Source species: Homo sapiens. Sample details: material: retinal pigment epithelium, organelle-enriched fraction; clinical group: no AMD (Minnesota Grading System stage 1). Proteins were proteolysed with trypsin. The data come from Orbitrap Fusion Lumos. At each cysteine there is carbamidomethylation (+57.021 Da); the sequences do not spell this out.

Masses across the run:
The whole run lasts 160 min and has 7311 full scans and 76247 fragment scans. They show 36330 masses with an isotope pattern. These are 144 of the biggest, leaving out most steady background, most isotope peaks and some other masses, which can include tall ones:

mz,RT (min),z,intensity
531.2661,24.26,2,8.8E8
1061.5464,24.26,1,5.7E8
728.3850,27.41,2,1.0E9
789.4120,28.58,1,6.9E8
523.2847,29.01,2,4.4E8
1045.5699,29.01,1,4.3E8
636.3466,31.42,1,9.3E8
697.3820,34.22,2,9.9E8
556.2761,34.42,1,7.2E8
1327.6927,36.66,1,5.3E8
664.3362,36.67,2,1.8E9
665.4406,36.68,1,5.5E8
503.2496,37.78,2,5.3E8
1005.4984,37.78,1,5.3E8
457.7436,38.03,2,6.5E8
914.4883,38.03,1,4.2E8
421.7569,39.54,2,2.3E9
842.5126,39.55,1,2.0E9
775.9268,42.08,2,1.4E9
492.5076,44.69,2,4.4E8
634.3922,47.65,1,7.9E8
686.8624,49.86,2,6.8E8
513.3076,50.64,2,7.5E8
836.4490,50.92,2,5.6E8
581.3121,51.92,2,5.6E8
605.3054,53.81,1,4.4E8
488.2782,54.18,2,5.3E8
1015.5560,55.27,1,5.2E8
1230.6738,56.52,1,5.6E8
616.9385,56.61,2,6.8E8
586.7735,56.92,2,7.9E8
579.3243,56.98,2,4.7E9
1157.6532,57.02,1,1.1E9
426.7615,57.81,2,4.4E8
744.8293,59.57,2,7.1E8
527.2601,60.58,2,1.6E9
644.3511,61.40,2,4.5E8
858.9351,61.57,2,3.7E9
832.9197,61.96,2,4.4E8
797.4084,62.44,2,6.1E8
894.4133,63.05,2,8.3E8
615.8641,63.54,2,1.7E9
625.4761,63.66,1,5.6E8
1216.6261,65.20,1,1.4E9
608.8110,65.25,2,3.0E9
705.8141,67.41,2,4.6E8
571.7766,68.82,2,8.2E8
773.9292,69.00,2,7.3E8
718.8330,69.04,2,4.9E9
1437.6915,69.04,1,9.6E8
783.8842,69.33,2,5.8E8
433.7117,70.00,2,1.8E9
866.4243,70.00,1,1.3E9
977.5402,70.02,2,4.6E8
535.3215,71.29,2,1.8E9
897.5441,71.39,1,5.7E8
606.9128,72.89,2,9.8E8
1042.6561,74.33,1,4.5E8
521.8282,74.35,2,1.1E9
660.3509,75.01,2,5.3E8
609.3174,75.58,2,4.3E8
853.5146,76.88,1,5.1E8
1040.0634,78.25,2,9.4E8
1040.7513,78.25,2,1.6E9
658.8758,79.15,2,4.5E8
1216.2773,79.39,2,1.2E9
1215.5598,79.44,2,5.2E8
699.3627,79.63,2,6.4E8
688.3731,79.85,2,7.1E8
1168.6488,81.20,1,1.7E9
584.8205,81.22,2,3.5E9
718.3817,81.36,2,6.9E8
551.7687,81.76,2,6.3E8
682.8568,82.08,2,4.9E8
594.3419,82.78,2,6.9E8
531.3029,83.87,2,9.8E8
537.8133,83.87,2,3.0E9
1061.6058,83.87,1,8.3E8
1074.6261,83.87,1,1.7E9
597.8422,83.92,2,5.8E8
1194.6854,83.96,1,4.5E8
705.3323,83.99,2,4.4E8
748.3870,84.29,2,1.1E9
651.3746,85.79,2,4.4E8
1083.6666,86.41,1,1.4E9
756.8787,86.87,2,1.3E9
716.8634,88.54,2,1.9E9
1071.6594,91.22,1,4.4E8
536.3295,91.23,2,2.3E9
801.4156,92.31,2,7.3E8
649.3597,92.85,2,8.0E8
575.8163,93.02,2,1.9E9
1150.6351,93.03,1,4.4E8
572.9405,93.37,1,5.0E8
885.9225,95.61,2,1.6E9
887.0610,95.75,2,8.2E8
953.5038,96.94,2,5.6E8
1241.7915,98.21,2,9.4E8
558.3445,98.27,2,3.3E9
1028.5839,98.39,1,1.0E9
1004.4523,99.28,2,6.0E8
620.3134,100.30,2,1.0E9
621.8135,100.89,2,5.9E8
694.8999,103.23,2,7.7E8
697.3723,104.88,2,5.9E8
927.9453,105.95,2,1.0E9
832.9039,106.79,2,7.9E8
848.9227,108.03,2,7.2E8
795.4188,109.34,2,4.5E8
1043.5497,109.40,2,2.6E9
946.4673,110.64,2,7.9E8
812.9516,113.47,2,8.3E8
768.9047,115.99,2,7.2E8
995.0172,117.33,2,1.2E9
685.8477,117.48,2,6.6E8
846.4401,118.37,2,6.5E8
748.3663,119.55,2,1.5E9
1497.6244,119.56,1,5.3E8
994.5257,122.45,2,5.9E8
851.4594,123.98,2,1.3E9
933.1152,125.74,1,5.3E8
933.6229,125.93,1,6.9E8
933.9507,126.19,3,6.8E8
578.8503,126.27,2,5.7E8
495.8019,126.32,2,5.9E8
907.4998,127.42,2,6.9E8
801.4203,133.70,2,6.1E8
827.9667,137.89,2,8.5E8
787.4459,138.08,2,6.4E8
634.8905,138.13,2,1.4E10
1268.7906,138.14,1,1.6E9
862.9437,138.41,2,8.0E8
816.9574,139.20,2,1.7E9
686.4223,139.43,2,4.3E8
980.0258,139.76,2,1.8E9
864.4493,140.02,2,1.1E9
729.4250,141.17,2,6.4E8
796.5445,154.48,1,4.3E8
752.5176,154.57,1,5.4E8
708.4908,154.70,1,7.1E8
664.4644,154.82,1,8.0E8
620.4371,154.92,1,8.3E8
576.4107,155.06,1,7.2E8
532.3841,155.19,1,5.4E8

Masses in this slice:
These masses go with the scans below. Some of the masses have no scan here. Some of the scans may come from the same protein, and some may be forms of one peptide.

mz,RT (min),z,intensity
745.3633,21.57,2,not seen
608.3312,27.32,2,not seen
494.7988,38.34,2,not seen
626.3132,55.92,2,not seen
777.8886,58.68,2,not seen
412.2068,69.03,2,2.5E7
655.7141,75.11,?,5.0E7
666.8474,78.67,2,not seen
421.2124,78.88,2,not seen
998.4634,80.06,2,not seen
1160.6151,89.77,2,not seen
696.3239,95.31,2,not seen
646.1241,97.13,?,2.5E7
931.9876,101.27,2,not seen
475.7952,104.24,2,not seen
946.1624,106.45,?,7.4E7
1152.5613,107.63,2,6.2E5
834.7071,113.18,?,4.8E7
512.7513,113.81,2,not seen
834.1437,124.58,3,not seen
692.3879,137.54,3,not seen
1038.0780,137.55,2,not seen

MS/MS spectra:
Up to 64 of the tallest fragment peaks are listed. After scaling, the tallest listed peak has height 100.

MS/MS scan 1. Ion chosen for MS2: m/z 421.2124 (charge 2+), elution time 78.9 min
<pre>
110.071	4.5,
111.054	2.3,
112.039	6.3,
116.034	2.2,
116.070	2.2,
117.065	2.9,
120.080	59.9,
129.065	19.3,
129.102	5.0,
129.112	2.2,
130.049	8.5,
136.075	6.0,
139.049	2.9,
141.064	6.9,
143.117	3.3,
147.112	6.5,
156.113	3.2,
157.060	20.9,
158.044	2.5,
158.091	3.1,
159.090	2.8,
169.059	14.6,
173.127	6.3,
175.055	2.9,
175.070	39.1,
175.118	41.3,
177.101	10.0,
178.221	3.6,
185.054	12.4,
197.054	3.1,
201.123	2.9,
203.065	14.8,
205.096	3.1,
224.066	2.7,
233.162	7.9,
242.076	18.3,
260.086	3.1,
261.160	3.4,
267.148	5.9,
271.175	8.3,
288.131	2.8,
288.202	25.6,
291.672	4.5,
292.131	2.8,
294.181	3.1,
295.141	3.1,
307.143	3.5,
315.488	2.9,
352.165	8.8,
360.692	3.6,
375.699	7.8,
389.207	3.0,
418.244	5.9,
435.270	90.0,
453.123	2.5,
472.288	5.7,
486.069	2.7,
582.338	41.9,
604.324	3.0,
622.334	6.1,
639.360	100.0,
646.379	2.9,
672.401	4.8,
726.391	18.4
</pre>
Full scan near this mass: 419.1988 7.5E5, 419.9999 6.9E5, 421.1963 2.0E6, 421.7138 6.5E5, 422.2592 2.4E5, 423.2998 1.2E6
Leading candidate: DSGFFLR
Certainty: 0.99
Protein: Retinaldehyde-binding protein 1 (RLBP1, P12271)
Interpreted peaks: y1 (175.118), y2 (288.202), y3 (435.270), y4 (582.338), y4++ (291.672), y5 (639.360), y6 (726.391), b2 (203.065), b3 (260.086), y1-NH3 (158.091), y2-NH3 (271.175), y3-NH3 (418.244), y5-NH3 (622.334), b2-H2O (185.054), b3-H2O (242.076), a2 (175.070), int. GF-CO (177.101), int. GF (205.096), int. FL-CO (233.162), int. FL (261.160), int. FF-CO (267.148), int. FF (295.141), int. GFF (352.165), imm(F) (120.080), imm(R) (129.112)

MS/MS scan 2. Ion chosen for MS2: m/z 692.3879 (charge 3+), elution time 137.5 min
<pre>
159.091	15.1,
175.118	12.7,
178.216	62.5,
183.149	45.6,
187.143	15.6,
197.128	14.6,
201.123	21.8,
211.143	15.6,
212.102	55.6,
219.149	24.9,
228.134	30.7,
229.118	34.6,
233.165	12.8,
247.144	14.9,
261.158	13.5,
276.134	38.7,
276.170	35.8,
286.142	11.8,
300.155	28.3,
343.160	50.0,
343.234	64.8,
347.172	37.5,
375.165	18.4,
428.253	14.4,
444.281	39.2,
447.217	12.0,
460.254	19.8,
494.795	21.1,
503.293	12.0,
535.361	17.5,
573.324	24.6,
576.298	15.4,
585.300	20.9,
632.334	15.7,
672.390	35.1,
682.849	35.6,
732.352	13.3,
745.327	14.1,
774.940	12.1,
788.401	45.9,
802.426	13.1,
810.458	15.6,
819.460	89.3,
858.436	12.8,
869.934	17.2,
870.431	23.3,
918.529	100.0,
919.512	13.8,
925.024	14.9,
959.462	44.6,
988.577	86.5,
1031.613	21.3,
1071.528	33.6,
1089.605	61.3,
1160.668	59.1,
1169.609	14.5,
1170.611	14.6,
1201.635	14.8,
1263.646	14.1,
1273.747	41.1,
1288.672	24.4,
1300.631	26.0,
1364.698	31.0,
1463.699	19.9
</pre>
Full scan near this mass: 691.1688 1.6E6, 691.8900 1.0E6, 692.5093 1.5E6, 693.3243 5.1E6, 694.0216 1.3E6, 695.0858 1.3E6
Leading candidate: GGLDLAFQLATPNEIFLKK
Certainty: 0.90
Protein: Ufm1-specific protease 2 (UFSP2, Q9NUQ7)
Interpreted peaks: y4 (535.361), y8 (988.577), y8++ (494.795), y10 (1160.668), y11 (1273.747), y13++ (774.940), y14++ (810.458), b3 (228.134), b4 (343.160)

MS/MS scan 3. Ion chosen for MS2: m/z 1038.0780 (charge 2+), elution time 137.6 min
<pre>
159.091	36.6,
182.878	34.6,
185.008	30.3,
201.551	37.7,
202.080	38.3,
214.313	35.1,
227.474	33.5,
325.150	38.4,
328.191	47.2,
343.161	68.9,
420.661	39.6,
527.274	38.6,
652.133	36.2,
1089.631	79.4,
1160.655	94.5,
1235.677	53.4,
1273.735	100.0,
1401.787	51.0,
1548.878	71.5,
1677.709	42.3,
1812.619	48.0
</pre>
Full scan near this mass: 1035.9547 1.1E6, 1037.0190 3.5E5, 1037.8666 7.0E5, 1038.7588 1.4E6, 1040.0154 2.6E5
The same neutral mass as scan 2, in a different charge state and at about the same time. Shared peaks include scan 2's b4, y10 and y11.
Leading candidate: GGLDLAFQLATPNEIFLKK
Certainty: 0.90
Protein: Ufm1-specific protease 2 (UFSP2, Q9NUQ7)
Interpreted peaks: y9 (1089.631), y10 (1160.655), y11 (1273.735), y12 (1401.787), y13 (1548.878), b4 (343.161), b6 (527.274), b4-H2O (325.150)

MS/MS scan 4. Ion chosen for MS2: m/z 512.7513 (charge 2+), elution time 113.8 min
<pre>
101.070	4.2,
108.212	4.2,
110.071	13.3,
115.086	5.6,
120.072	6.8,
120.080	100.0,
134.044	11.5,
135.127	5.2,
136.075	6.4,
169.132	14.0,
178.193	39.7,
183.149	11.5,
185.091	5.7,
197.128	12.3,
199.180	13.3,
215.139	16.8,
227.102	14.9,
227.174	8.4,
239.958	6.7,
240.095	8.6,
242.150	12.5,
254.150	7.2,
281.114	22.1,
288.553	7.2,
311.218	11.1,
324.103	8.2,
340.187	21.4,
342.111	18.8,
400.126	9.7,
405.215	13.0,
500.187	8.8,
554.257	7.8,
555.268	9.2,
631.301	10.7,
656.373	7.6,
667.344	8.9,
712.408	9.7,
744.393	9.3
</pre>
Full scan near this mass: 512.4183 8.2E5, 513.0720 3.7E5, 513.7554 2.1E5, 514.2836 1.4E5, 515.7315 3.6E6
Leading candidate: LQYPELFD
Certainty: 0.95
Protein: Retinaldehyde-binding protein 1 (RLBP1, P12271)
Interpreted peaks: y1 (134.044), y2 (281.114), b2 (242.150), b3 (405.215), b5 (631.301), b6 (744.393), int. PEL (340.187), imm(Q) (101.070), imm(F) (120.080), imm(Y) (136.075)

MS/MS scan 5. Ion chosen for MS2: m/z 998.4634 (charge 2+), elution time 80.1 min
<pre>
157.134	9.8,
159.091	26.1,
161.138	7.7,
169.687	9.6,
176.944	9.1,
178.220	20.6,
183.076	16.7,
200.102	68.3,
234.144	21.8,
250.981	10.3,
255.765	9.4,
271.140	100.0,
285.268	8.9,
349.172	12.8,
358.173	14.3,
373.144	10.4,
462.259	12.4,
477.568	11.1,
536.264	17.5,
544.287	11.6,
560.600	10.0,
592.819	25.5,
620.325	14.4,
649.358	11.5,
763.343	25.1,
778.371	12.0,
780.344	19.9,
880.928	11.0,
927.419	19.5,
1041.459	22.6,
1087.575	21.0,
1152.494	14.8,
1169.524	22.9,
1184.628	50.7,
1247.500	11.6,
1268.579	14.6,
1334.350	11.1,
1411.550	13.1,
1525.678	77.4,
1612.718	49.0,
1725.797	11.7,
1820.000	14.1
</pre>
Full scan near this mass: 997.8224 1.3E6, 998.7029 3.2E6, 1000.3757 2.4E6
Leading candidate: AQAISPCVQNFCSALDSK
Certainty: 0.99
Protein: Conserved oligomeric Golgi complex subunit 1 (COG1, Q8WTW3)
Interpreted peaks: y2 (234.144), y3 (349.172), y4 (462.259), y6 (620.325), y7 (780.344), y8 (927.419), y9 (1041.459), y10 (1169.524), y11 (1268.579), y13 (1525.678), y13++ (763.343), y14 (1612.718), y15 (1725.797), b2 (200.102), b3 (271.140), y10-NH3 (1152.494), b2-NH3 (183.076)

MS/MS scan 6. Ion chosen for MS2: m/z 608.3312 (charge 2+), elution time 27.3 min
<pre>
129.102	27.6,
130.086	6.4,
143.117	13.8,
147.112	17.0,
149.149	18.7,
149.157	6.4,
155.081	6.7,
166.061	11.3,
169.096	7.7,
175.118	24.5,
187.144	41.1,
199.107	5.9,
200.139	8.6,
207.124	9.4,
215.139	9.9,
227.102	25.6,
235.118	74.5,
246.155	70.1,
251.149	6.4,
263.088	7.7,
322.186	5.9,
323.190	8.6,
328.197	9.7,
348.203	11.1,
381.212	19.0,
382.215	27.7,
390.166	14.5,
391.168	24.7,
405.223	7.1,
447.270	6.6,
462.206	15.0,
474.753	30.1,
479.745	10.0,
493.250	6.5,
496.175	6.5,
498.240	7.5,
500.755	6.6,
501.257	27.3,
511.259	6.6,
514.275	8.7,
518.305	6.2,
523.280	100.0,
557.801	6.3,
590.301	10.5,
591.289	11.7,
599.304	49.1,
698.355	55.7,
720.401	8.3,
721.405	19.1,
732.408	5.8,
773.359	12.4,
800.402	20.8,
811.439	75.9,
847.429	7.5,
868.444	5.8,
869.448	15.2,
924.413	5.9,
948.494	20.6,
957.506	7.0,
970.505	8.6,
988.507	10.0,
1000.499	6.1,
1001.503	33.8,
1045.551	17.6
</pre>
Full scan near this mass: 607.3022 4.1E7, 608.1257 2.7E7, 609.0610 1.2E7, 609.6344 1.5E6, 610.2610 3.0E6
Leading candidate: GIPHLVTHDAR
Certainty: 0.99
Protein: Small ribosomal subunit protein eS4, X isoform (RPS4X, P62701) (or a close relative)
Interpreted peaks: y1 (175.118), y2 (246.155), y4 (498.240), y6 (698.355), y7 (811.439), y8 (948.494), y8++ (474.753), y9 (1045.551), y9++ (523.280), b4 (405.223), b5 (518.305), b9 (970.505), y9-H2O++ (514.275), a2 (143.117), int. IPH (348.203), int. PHLV (447.270)

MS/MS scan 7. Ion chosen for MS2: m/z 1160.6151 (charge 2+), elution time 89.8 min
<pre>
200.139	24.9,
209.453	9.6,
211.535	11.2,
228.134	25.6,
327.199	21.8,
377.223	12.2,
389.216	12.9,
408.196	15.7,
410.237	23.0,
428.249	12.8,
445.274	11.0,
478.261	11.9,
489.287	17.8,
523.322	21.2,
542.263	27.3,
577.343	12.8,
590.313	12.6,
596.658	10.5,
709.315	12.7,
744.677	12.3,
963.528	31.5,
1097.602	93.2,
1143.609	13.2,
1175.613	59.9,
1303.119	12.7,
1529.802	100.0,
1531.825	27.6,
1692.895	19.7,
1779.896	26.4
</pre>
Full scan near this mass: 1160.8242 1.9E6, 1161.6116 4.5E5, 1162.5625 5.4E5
Leading candidate: NLVTISYPSGIPDGQLQAYRK
Certainty: 0.90
Protein: Ufm1-specific protease 2 (UFSP2, Q9NUQ7)
Interpreted peaks: y8 (963.528), y10 (1175.613), y14 (1529.802), y16 (1779.896), b2 (228.134), b3 (327.199), b4 (428.249), b4-H2O (410.237), b5-H2O (523.322), a2 (200.139)

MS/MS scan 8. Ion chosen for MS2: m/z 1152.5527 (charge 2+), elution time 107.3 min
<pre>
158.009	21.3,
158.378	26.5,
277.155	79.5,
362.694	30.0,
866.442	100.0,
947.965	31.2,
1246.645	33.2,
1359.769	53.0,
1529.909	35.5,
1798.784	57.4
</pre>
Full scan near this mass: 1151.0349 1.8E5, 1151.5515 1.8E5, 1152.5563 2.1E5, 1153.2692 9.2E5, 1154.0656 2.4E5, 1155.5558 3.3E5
Leading candidate: IYNSPIYGADISGSLFDENTK
Certainty: 0.30
Protein: Lysine-specific demethylase 4D (KDM4D, Q6B0I6), if the peptide is right
Interpreted peaks: y7 (866.442), b2 (277.155)

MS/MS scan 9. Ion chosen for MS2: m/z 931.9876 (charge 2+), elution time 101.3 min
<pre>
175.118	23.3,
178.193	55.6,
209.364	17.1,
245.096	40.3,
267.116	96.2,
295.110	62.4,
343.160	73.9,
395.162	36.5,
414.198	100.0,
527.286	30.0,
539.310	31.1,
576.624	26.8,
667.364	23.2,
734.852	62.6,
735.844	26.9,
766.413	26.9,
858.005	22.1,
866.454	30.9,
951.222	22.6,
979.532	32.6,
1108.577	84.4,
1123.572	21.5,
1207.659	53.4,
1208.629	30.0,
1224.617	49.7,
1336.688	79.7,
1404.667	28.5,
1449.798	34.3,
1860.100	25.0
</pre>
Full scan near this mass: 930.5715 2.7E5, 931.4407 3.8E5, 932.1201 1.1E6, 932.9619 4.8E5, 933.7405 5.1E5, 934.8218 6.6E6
Leading candidate: (+27.99)-TVNALEVELQAQHNLR
Certainty: 0.75
Alternative assignments: T(+27.99)VNALEVELQAQHNLR 0.10
The peaks do not settle the modification site.
Interpreted peaks (top candidate): y1 (175.118), y4 (539.310), y5 (667.364), y7 (866.454), y8 (979.532), y9 (1108.577), y10 (1207.659), y11 (1336.688), y12 (1449.798), b3 (343.160), b4 (414.198), b5 (527.286)

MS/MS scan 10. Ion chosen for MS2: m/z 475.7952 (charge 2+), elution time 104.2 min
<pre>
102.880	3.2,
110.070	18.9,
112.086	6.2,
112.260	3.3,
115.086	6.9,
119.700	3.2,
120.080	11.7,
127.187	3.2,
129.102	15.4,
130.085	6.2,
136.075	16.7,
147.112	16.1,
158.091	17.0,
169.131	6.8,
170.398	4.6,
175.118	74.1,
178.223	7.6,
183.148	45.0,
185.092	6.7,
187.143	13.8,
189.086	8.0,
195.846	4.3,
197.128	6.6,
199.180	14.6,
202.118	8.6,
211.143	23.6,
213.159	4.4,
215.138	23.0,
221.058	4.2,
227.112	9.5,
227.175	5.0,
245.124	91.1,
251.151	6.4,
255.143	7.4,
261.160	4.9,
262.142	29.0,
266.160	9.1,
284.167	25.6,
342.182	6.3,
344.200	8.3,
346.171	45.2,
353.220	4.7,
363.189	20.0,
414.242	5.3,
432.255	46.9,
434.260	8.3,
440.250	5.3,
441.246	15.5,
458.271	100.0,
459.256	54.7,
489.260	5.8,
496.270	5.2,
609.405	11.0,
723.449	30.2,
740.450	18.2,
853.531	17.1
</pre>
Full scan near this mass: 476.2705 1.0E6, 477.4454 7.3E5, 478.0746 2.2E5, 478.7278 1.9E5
Leading candidate: PLMVIIHK
Certainty: 0.99
Protein: Thioredoxin domain-containing protein 12 (TXNDC12, O95881)
Interpreted peaks: y1 (147.112), y2 (284.167), y5 (609.405), y6 (740.450), y7 (853.531), b2 (211.143), b3 (342.182), b4 (441.246), y1-H2O (129.102), y1-NH3 (130.085), y2-H2O (266.160), a2 (183.148), int. LMV (344.200), imm(H) (110.070)

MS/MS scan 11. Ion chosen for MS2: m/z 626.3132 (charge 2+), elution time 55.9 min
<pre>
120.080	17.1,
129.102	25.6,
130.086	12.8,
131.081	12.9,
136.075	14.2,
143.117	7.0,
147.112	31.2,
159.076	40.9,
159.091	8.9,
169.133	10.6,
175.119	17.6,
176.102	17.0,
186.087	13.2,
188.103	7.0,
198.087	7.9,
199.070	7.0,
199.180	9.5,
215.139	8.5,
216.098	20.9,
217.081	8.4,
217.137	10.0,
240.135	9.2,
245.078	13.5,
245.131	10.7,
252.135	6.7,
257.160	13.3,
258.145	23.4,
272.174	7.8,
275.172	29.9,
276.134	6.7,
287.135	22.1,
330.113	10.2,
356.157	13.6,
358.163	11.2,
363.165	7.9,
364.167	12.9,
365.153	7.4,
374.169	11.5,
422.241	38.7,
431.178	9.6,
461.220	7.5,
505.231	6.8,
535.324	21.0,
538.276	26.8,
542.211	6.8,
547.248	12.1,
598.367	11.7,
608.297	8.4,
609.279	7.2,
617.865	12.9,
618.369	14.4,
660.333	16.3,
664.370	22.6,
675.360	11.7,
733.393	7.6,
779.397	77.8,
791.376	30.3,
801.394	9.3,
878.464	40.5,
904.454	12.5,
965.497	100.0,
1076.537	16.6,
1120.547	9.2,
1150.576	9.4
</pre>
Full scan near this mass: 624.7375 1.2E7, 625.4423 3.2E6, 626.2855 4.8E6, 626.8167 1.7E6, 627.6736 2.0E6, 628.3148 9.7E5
Leading candidate: TGQSVDELFQK
Certainty: 0.99
Protein: Ras-related protein Rab-24 (RAB24, Q969Q5)
Interpreted peaks: y1 (147.112), y2 (275.172), y3 (422.241), y4 (535.324), y5 (664.370), y6 (779.397), y7 (878.464), y8 (965.497), y10 (1150.576), b2 (159.076), b3 (287.135), b4 (374.169), y1-H2O (129.102), y1-NH3 (130.086), y2-H2O (257.160), y2-NH3 (258.145), y9-NH3 (1076.537), y9-H2O++ (538.276), b4-H2O (356.157), a2 (131.081), int. GQ (186.087), int. QS-CO (188.103), int. QS-H2O (198.087), int. QS (216.098), int. DE-CO (217.081), int. DE (245.078), int. FQ (276.134), int. DEL (358.163), int. SVDE (431.178), int. DELF (505.231), imm(F) (120.080)

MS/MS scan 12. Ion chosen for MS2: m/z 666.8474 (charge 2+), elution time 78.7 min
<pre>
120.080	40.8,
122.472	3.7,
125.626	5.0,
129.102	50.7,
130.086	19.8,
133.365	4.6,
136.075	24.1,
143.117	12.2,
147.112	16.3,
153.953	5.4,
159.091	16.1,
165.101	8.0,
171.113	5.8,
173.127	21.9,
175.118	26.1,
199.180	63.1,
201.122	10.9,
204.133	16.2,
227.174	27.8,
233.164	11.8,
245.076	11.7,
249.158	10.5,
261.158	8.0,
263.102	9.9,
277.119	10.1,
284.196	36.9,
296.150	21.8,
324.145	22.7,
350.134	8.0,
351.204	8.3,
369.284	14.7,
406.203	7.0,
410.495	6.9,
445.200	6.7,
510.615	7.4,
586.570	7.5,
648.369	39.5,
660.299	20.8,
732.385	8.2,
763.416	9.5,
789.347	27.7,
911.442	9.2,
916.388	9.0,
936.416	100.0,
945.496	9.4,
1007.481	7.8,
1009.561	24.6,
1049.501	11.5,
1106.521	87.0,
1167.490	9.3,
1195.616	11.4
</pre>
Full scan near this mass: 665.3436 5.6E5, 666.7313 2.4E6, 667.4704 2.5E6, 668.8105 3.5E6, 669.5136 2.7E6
Leading candidate: LLGIFEQNQDR
Certainty: 0.99
Protein: Diphosphoinositol polyphosphate phosphohydrolase NUDT4B (NUDT4B, A0A024RBG1) (or a close relative)
Interpreted peaks: y1 (175.118), y5 (660.299), y6 (789.347), y7 (936.416), y8 (1049.501), y9 (1106.521), b2 (227.174), b3 (284.196), a2 (199.180), int. LG-CO (143.117), int. LG (171.113), int. IF-CO (233.164), int. IF (261.158), int. FE (277.119), imm(F) (120.080)

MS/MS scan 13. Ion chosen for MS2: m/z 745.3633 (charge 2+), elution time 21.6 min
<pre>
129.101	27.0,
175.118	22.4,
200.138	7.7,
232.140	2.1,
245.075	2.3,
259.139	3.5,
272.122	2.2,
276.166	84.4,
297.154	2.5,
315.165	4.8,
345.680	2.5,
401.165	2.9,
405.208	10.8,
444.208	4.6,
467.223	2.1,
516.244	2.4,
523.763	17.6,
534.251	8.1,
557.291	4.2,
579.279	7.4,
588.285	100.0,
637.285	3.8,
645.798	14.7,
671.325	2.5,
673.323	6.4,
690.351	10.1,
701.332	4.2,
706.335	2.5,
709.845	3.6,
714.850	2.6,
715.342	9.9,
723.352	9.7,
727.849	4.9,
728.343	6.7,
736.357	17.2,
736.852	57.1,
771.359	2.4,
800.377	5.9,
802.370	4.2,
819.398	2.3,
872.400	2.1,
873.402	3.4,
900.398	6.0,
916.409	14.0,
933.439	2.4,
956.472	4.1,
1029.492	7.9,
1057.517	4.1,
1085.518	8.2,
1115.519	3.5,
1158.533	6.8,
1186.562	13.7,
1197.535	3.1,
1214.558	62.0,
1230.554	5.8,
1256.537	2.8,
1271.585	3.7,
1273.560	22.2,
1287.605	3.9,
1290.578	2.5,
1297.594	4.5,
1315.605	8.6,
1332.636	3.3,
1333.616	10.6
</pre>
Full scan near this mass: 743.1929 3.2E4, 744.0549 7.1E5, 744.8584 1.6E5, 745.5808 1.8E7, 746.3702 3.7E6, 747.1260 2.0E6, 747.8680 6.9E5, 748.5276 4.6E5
Leading candidate: AKDELNEREETR
Certainty: 0.99
Protein: Retinaldehyde-binding protein 1 (RLBP1, P12271)
Interpreted peaks: y1 (175.118), y2 (276.166), y3 (405.208), y4 (534.251), y5 (690.351), y6 (819.398), y7 (933.439), y7++ (467.223), y8++ (523.763), y9++ (588.285), y10 (1290.578), y10++ (645.798), y11++ (709.845), b2 (200.138), b3 (315.165), b4 (444.208), b5 (557.291), b7 (800.377), b8 (956.472), b9 (1085.518), b10 (1214.558), b11 (1315.605), y2-NH3 (259.139), y4-H2O (516.244), y5-NH3 (673.323), y6-NH3 (802.370), y7-NH3 (916.409), y8-NH3 (1029.492), y9-NH3 (1158.533), y9-H2O++ (579.279), y10-NH3 (1273.560), y10-NH3++ (637.285), y11-NH3++ (701.332), b3-H2O (297.154), b10-NH3 (1197.535), b11-H2O (1297.594), a9 (1057.517), a10 (1186.562), a11 (1287.605), p-H2O++ (736.357), p-NH3++ (736.852), int. DE (245.075)

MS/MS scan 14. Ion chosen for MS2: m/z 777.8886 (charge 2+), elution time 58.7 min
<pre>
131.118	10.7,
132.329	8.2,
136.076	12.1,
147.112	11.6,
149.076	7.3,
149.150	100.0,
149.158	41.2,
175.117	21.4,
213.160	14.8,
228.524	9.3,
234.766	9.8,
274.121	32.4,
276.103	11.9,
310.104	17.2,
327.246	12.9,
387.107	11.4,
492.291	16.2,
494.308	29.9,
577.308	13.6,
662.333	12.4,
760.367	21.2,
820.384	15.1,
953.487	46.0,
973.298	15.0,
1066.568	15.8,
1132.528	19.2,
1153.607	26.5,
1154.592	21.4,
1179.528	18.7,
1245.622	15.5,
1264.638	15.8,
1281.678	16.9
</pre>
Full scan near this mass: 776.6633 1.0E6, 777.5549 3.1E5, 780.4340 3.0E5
Leading candidate: LCQSLGELCPHLK
Certainty: 0.99
Protein: Conserved oligomeric Golgi complex subunit 1 (COG1, Q8WTW3)
Interpreted peaks: y1 (147.112), y4 (494.308), y8 (953.487), y9 (1066.568), y10 (1153.607), y10++ (577.308), y11 (1281.678), b2 (274.121), y11-NH3 (1264.638)

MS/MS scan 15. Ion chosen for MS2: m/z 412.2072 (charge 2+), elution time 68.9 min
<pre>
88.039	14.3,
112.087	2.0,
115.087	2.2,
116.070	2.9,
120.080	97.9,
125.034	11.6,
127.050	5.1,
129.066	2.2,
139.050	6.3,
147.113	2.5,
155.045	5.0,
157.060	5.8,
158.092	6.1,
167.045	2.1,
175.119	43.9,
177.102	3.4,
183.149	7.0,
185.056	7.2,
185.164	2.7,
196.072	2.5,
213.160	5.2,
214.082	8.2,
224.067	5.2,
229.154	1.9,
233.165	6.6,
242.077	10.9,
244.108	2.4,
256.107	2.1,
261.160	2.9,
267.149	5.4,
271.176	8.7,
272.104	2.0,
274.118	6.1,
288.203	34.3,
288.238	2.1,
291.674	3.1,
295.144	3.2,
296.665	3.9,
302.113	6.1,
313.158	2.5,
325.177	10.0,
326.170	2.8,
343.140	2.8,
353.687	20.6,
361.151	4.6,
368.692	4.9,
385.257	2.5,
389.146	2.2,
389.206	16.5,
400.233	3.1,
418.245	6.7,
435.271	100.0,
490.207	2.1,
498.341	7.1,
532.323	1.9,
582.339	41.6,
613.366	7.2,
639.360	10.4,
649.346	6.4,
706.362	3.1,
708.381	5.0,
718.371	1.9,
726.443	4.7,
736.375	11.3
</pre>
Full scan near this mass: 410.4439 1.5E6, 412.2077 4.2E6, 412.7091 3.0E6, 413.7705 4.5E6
Relative to scan 1, the neutral mass is about 18.01 Da lighter. Shared peaks include that scan's y1, y2, y3, y4, y4++ and y5. Moved by the same mass: scan 1's b2 to 185.056, b3 to 242.077, y6 to 708.381.
Leading candidate: DS(-18.01)GFFLR
Certainty: 0.50
Alternative assignments: D(-18.01)SGFFLR 0.40
The peaks do not settle the modification site.
Protein: Retinaldehyde-binding protein 1 (RLBP1, P12271)
Interpreted peaks (top candidate): y1 (175.119), y2 (288.203), y3 (435.271), y4 (582.339), y4++ (291.674), y5 (639.360), y6 (708.381), b2 (185.056), b3 (242.077), b4 (389.146), y1-NH3 (158.092), y2-NH3 (271.176), y3-NH3 (418.245), b2-H2O (167.045), b3-H2O (224.067), a1 (88.039), a2 (157.060), a3 (214.082), a4 (361.151), int. S(-18.01)G (127.050), int. FL-CO (233.165), int. S(-18.01)GF-H2O (256.107), int. FL (261.160), int. FF-CO (267.149), int. S(-18.01)GF (274.118), int. FF (295.144), imm(R-NH3) (112.087), imm(F) (120.080)

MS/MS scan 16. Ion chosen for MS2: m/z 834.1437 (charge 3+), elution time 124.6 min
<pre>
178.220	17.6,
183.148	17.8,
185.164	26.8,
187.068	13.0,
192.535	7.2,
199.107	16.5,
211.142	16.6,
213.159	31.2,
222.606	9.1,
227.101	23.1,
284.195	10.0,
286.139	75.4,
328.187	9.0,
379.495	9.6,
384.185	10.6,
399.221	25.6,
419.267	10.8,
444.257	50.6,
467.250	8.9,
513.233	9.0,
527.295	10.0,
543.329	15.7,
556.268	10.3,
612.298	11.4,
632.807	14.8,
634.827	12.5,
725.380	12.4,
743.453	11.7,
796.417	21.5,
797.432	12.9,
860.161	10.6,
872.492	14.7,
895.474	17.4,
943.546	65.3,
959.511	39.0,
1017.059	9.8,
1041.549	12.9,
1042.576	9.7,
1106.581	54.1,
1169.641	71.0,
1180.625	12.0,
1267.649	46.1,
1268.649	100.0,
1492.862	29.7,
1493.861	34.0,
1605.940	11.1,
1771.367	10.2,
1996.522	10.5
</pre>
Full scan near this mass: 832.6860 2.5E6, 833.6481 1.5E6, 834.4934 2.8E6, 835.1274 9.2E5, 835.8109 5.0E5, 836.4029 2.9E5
Leading candidate: VIAPTNAEVLPILPEPESLELKK
Certainty: 0.90
Protein: MAP kinase-activating death domain protein (MADD, Q8WXG6)
Interpreted peaks: y8 (943.546), y10 (1169.641), y13 (1492.862), y14 (1605.940), b2 (213.159), b3 (284.195), b8 (796.417), b9 (895.474), a2 (185.164), int. APTN (384.185), int. PTNAEV (612.298), y13 M+1 (1493.861)

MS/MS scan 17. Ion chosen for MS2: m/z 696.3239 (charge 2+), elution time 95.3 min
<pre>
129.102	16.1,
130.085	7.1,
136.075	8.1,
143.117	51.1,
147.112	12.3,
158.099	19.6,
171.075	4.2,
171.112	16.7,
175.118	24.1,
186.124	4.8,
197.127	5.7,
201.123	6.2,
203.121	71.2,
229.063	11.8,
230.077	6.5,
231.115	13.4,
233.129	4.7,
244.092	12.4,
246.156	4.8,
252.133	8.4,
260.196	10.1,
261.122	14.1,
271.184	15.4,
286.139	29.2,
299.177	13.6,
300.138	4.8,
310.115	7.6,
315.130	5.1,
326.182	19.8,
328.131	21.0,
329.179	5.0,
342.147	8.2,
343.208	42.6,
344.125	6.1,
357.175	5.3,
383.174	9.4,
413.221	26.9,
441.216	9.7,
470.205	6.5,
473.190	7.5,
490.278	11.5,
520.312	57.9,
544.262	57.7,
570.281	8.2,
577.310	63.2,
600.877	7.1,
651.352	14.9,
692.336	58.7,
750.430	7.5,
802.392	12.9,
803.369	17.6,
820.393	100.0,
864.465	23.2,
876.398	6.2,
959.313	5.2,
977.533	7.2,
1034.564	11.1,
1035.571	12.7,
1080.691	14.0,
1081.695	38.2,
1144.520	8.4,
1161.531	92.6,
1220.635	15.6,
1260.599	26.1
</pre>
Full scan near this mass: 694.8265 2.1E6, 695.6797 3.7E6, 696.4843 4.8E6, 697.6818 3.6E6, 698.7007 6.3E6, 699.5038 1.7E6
Leading candidate: MVD(-18.01)MLQDSFPAR
Certainty: 0.90
Protein: Retinaldehyde-binding protein 1 (RLBP1, P12271)
Interpreted peaks: y1 (175.118), y2 (246.156), y3 (343.208), y4 (490.278), y5 (577.310), y6 (692.336), y7 (820.393), y10 (1161.531), y11 (1260.599), b2 (231.115), b3 (328.131), y3-NH3 (326.182), y7-NH3 (803.369), a2 (203.121), a3 (300.138), int. D(-18.01)M (229.063), int. QD (244.092), int. D(-18.01)ML (342.147), int. LQD (357.175), int. VD(-18.01)ML (441.216), int. D(-18.01)MLQ (470.205)

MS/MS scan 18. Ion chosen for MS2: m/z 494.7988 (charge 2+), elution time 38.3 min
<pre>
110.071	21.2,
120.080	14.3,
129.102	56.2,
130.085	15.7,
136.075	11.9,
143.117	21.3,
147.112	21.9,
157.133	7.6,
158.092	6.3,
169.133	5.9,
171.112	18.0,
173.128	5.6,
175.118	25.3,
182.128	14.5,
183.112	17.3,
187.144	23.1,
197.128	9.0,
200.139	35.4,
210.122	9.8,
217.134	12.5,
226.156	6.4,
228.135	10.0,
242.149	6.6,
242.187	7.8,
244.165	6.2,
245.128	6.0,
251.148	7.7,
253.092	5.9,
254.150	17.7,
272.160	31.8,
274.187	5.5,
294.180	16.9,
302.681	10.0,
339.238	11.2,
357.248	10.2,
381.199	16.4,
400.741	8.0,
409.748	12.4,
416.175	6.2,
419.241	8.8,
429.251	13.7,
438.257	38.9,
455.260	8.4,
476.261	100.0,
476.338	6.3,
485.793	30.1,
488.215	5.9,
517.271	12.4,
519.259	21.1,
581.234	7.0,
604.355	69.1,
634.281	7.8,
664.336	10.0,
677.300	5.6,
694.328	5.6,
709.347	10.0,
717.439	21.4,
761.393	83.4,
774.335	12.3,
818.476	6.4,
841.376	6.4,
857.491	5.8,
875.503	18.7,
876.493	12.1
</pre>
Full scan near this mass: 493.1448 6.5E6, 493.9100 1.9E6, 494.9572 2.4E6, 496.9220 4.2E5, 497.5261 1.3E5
Leading candidate: LGTLKGPFR
Certainty: 0.99
Protein: Sodium- and chloride-dependent GABA transporter 2 (SLC6A13, Q9NSD5)
Interpreted peaks: y1 (175.118), y3 (419.241), y4 (476.261), y5 (604.355), y5++ (302.681), y6 (717.439), y7++ (409.748), y8 (875.503), y8++ (438.257), b2 (171.112), b3 (272.160), y1-NH3 (158.092), y7-H2O++ (400.741), y8-H2O (857.491), y8-H2O++ (429.251), b3-H2O (254.150), a2 (143.117), a3 (244.165), p-H2O++ (485.793), int. PF-CO (217.134), int. LK (242.187), int. PF (245.128), imm(F) (120.080)

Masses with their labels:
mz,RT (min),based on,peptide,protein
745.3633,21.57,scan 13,AKDELNEREETR,RLBP1
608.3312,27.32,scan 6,GIPHLVTHDAR,RPS4X (or a close relative)
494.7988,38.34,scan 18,LGTLKGPFR,SLC6A13
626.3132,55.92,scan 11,TGQSVDELFQK,RAB24
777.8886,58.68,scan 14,LCQSLGELCPHLK,COG1
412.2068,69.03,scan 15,DS(-18.01)GFFLR (site uncertain),RLBP1
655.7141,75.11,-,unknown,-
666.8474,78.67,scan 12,LLGIFEQNQDR,NUDT4B (or a close relative)
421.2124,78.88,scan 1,DSGFFLR,RLBP1
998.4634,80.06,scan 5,AQAISPCVQNFCSALDSK,COG1
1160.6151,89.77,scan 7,NLVTISYPSGIPDGQLQAYRK,UFSP2
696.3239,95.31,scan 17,MVD(-18.01)MLQDSFPAR,RLBP1
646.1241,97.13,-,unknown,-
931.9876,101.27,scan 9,(+27.99)-TVNALEVELQAQHNLR (site uncertain),-
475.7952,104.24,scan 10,PLMVIIHK,TXNDC12
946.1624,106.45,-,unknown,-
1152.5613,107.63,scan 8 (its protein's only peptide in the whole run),IYNSPIYGADISGSLFDENTK (only a guess),"KDM4D, if the peptide is right (rests on one peptide)"
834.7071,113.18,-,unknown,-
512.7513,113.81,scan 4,LQYPELFD,RLBP1
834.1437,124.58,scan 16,VIAPTNAEVLPILPEPESLELKK,MADD
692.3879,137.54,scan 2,GGLDLAFQLATPNEIFLKK,UFSP2
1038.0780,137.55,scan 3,GGLDLAFQLATPNEIFLKK,UFSP2

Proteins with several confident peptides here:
- Scans 1, 4, 13, 15 and 17: 4 peptides of Retinaldehyde-binding protein 1 (RLBP1, P12271). These scans cover residues 48-59, 92-98, 122-129 and 223-234 of its 317 residues.
- Scans 2, 3 and 7: 2 peptides of Ufm1-specific protease 2 (UFSP2, Q9NUQ7). These scans cover residues 15-33 and 208-228 of its 469 residues.
- Scans 5 and 14: 2 peptides of Conserved oligomeric Golgi complex subunit 1 (COG1, Q8WTW3). These scans cover residues 507-524 and 617-629 of its 980 residues.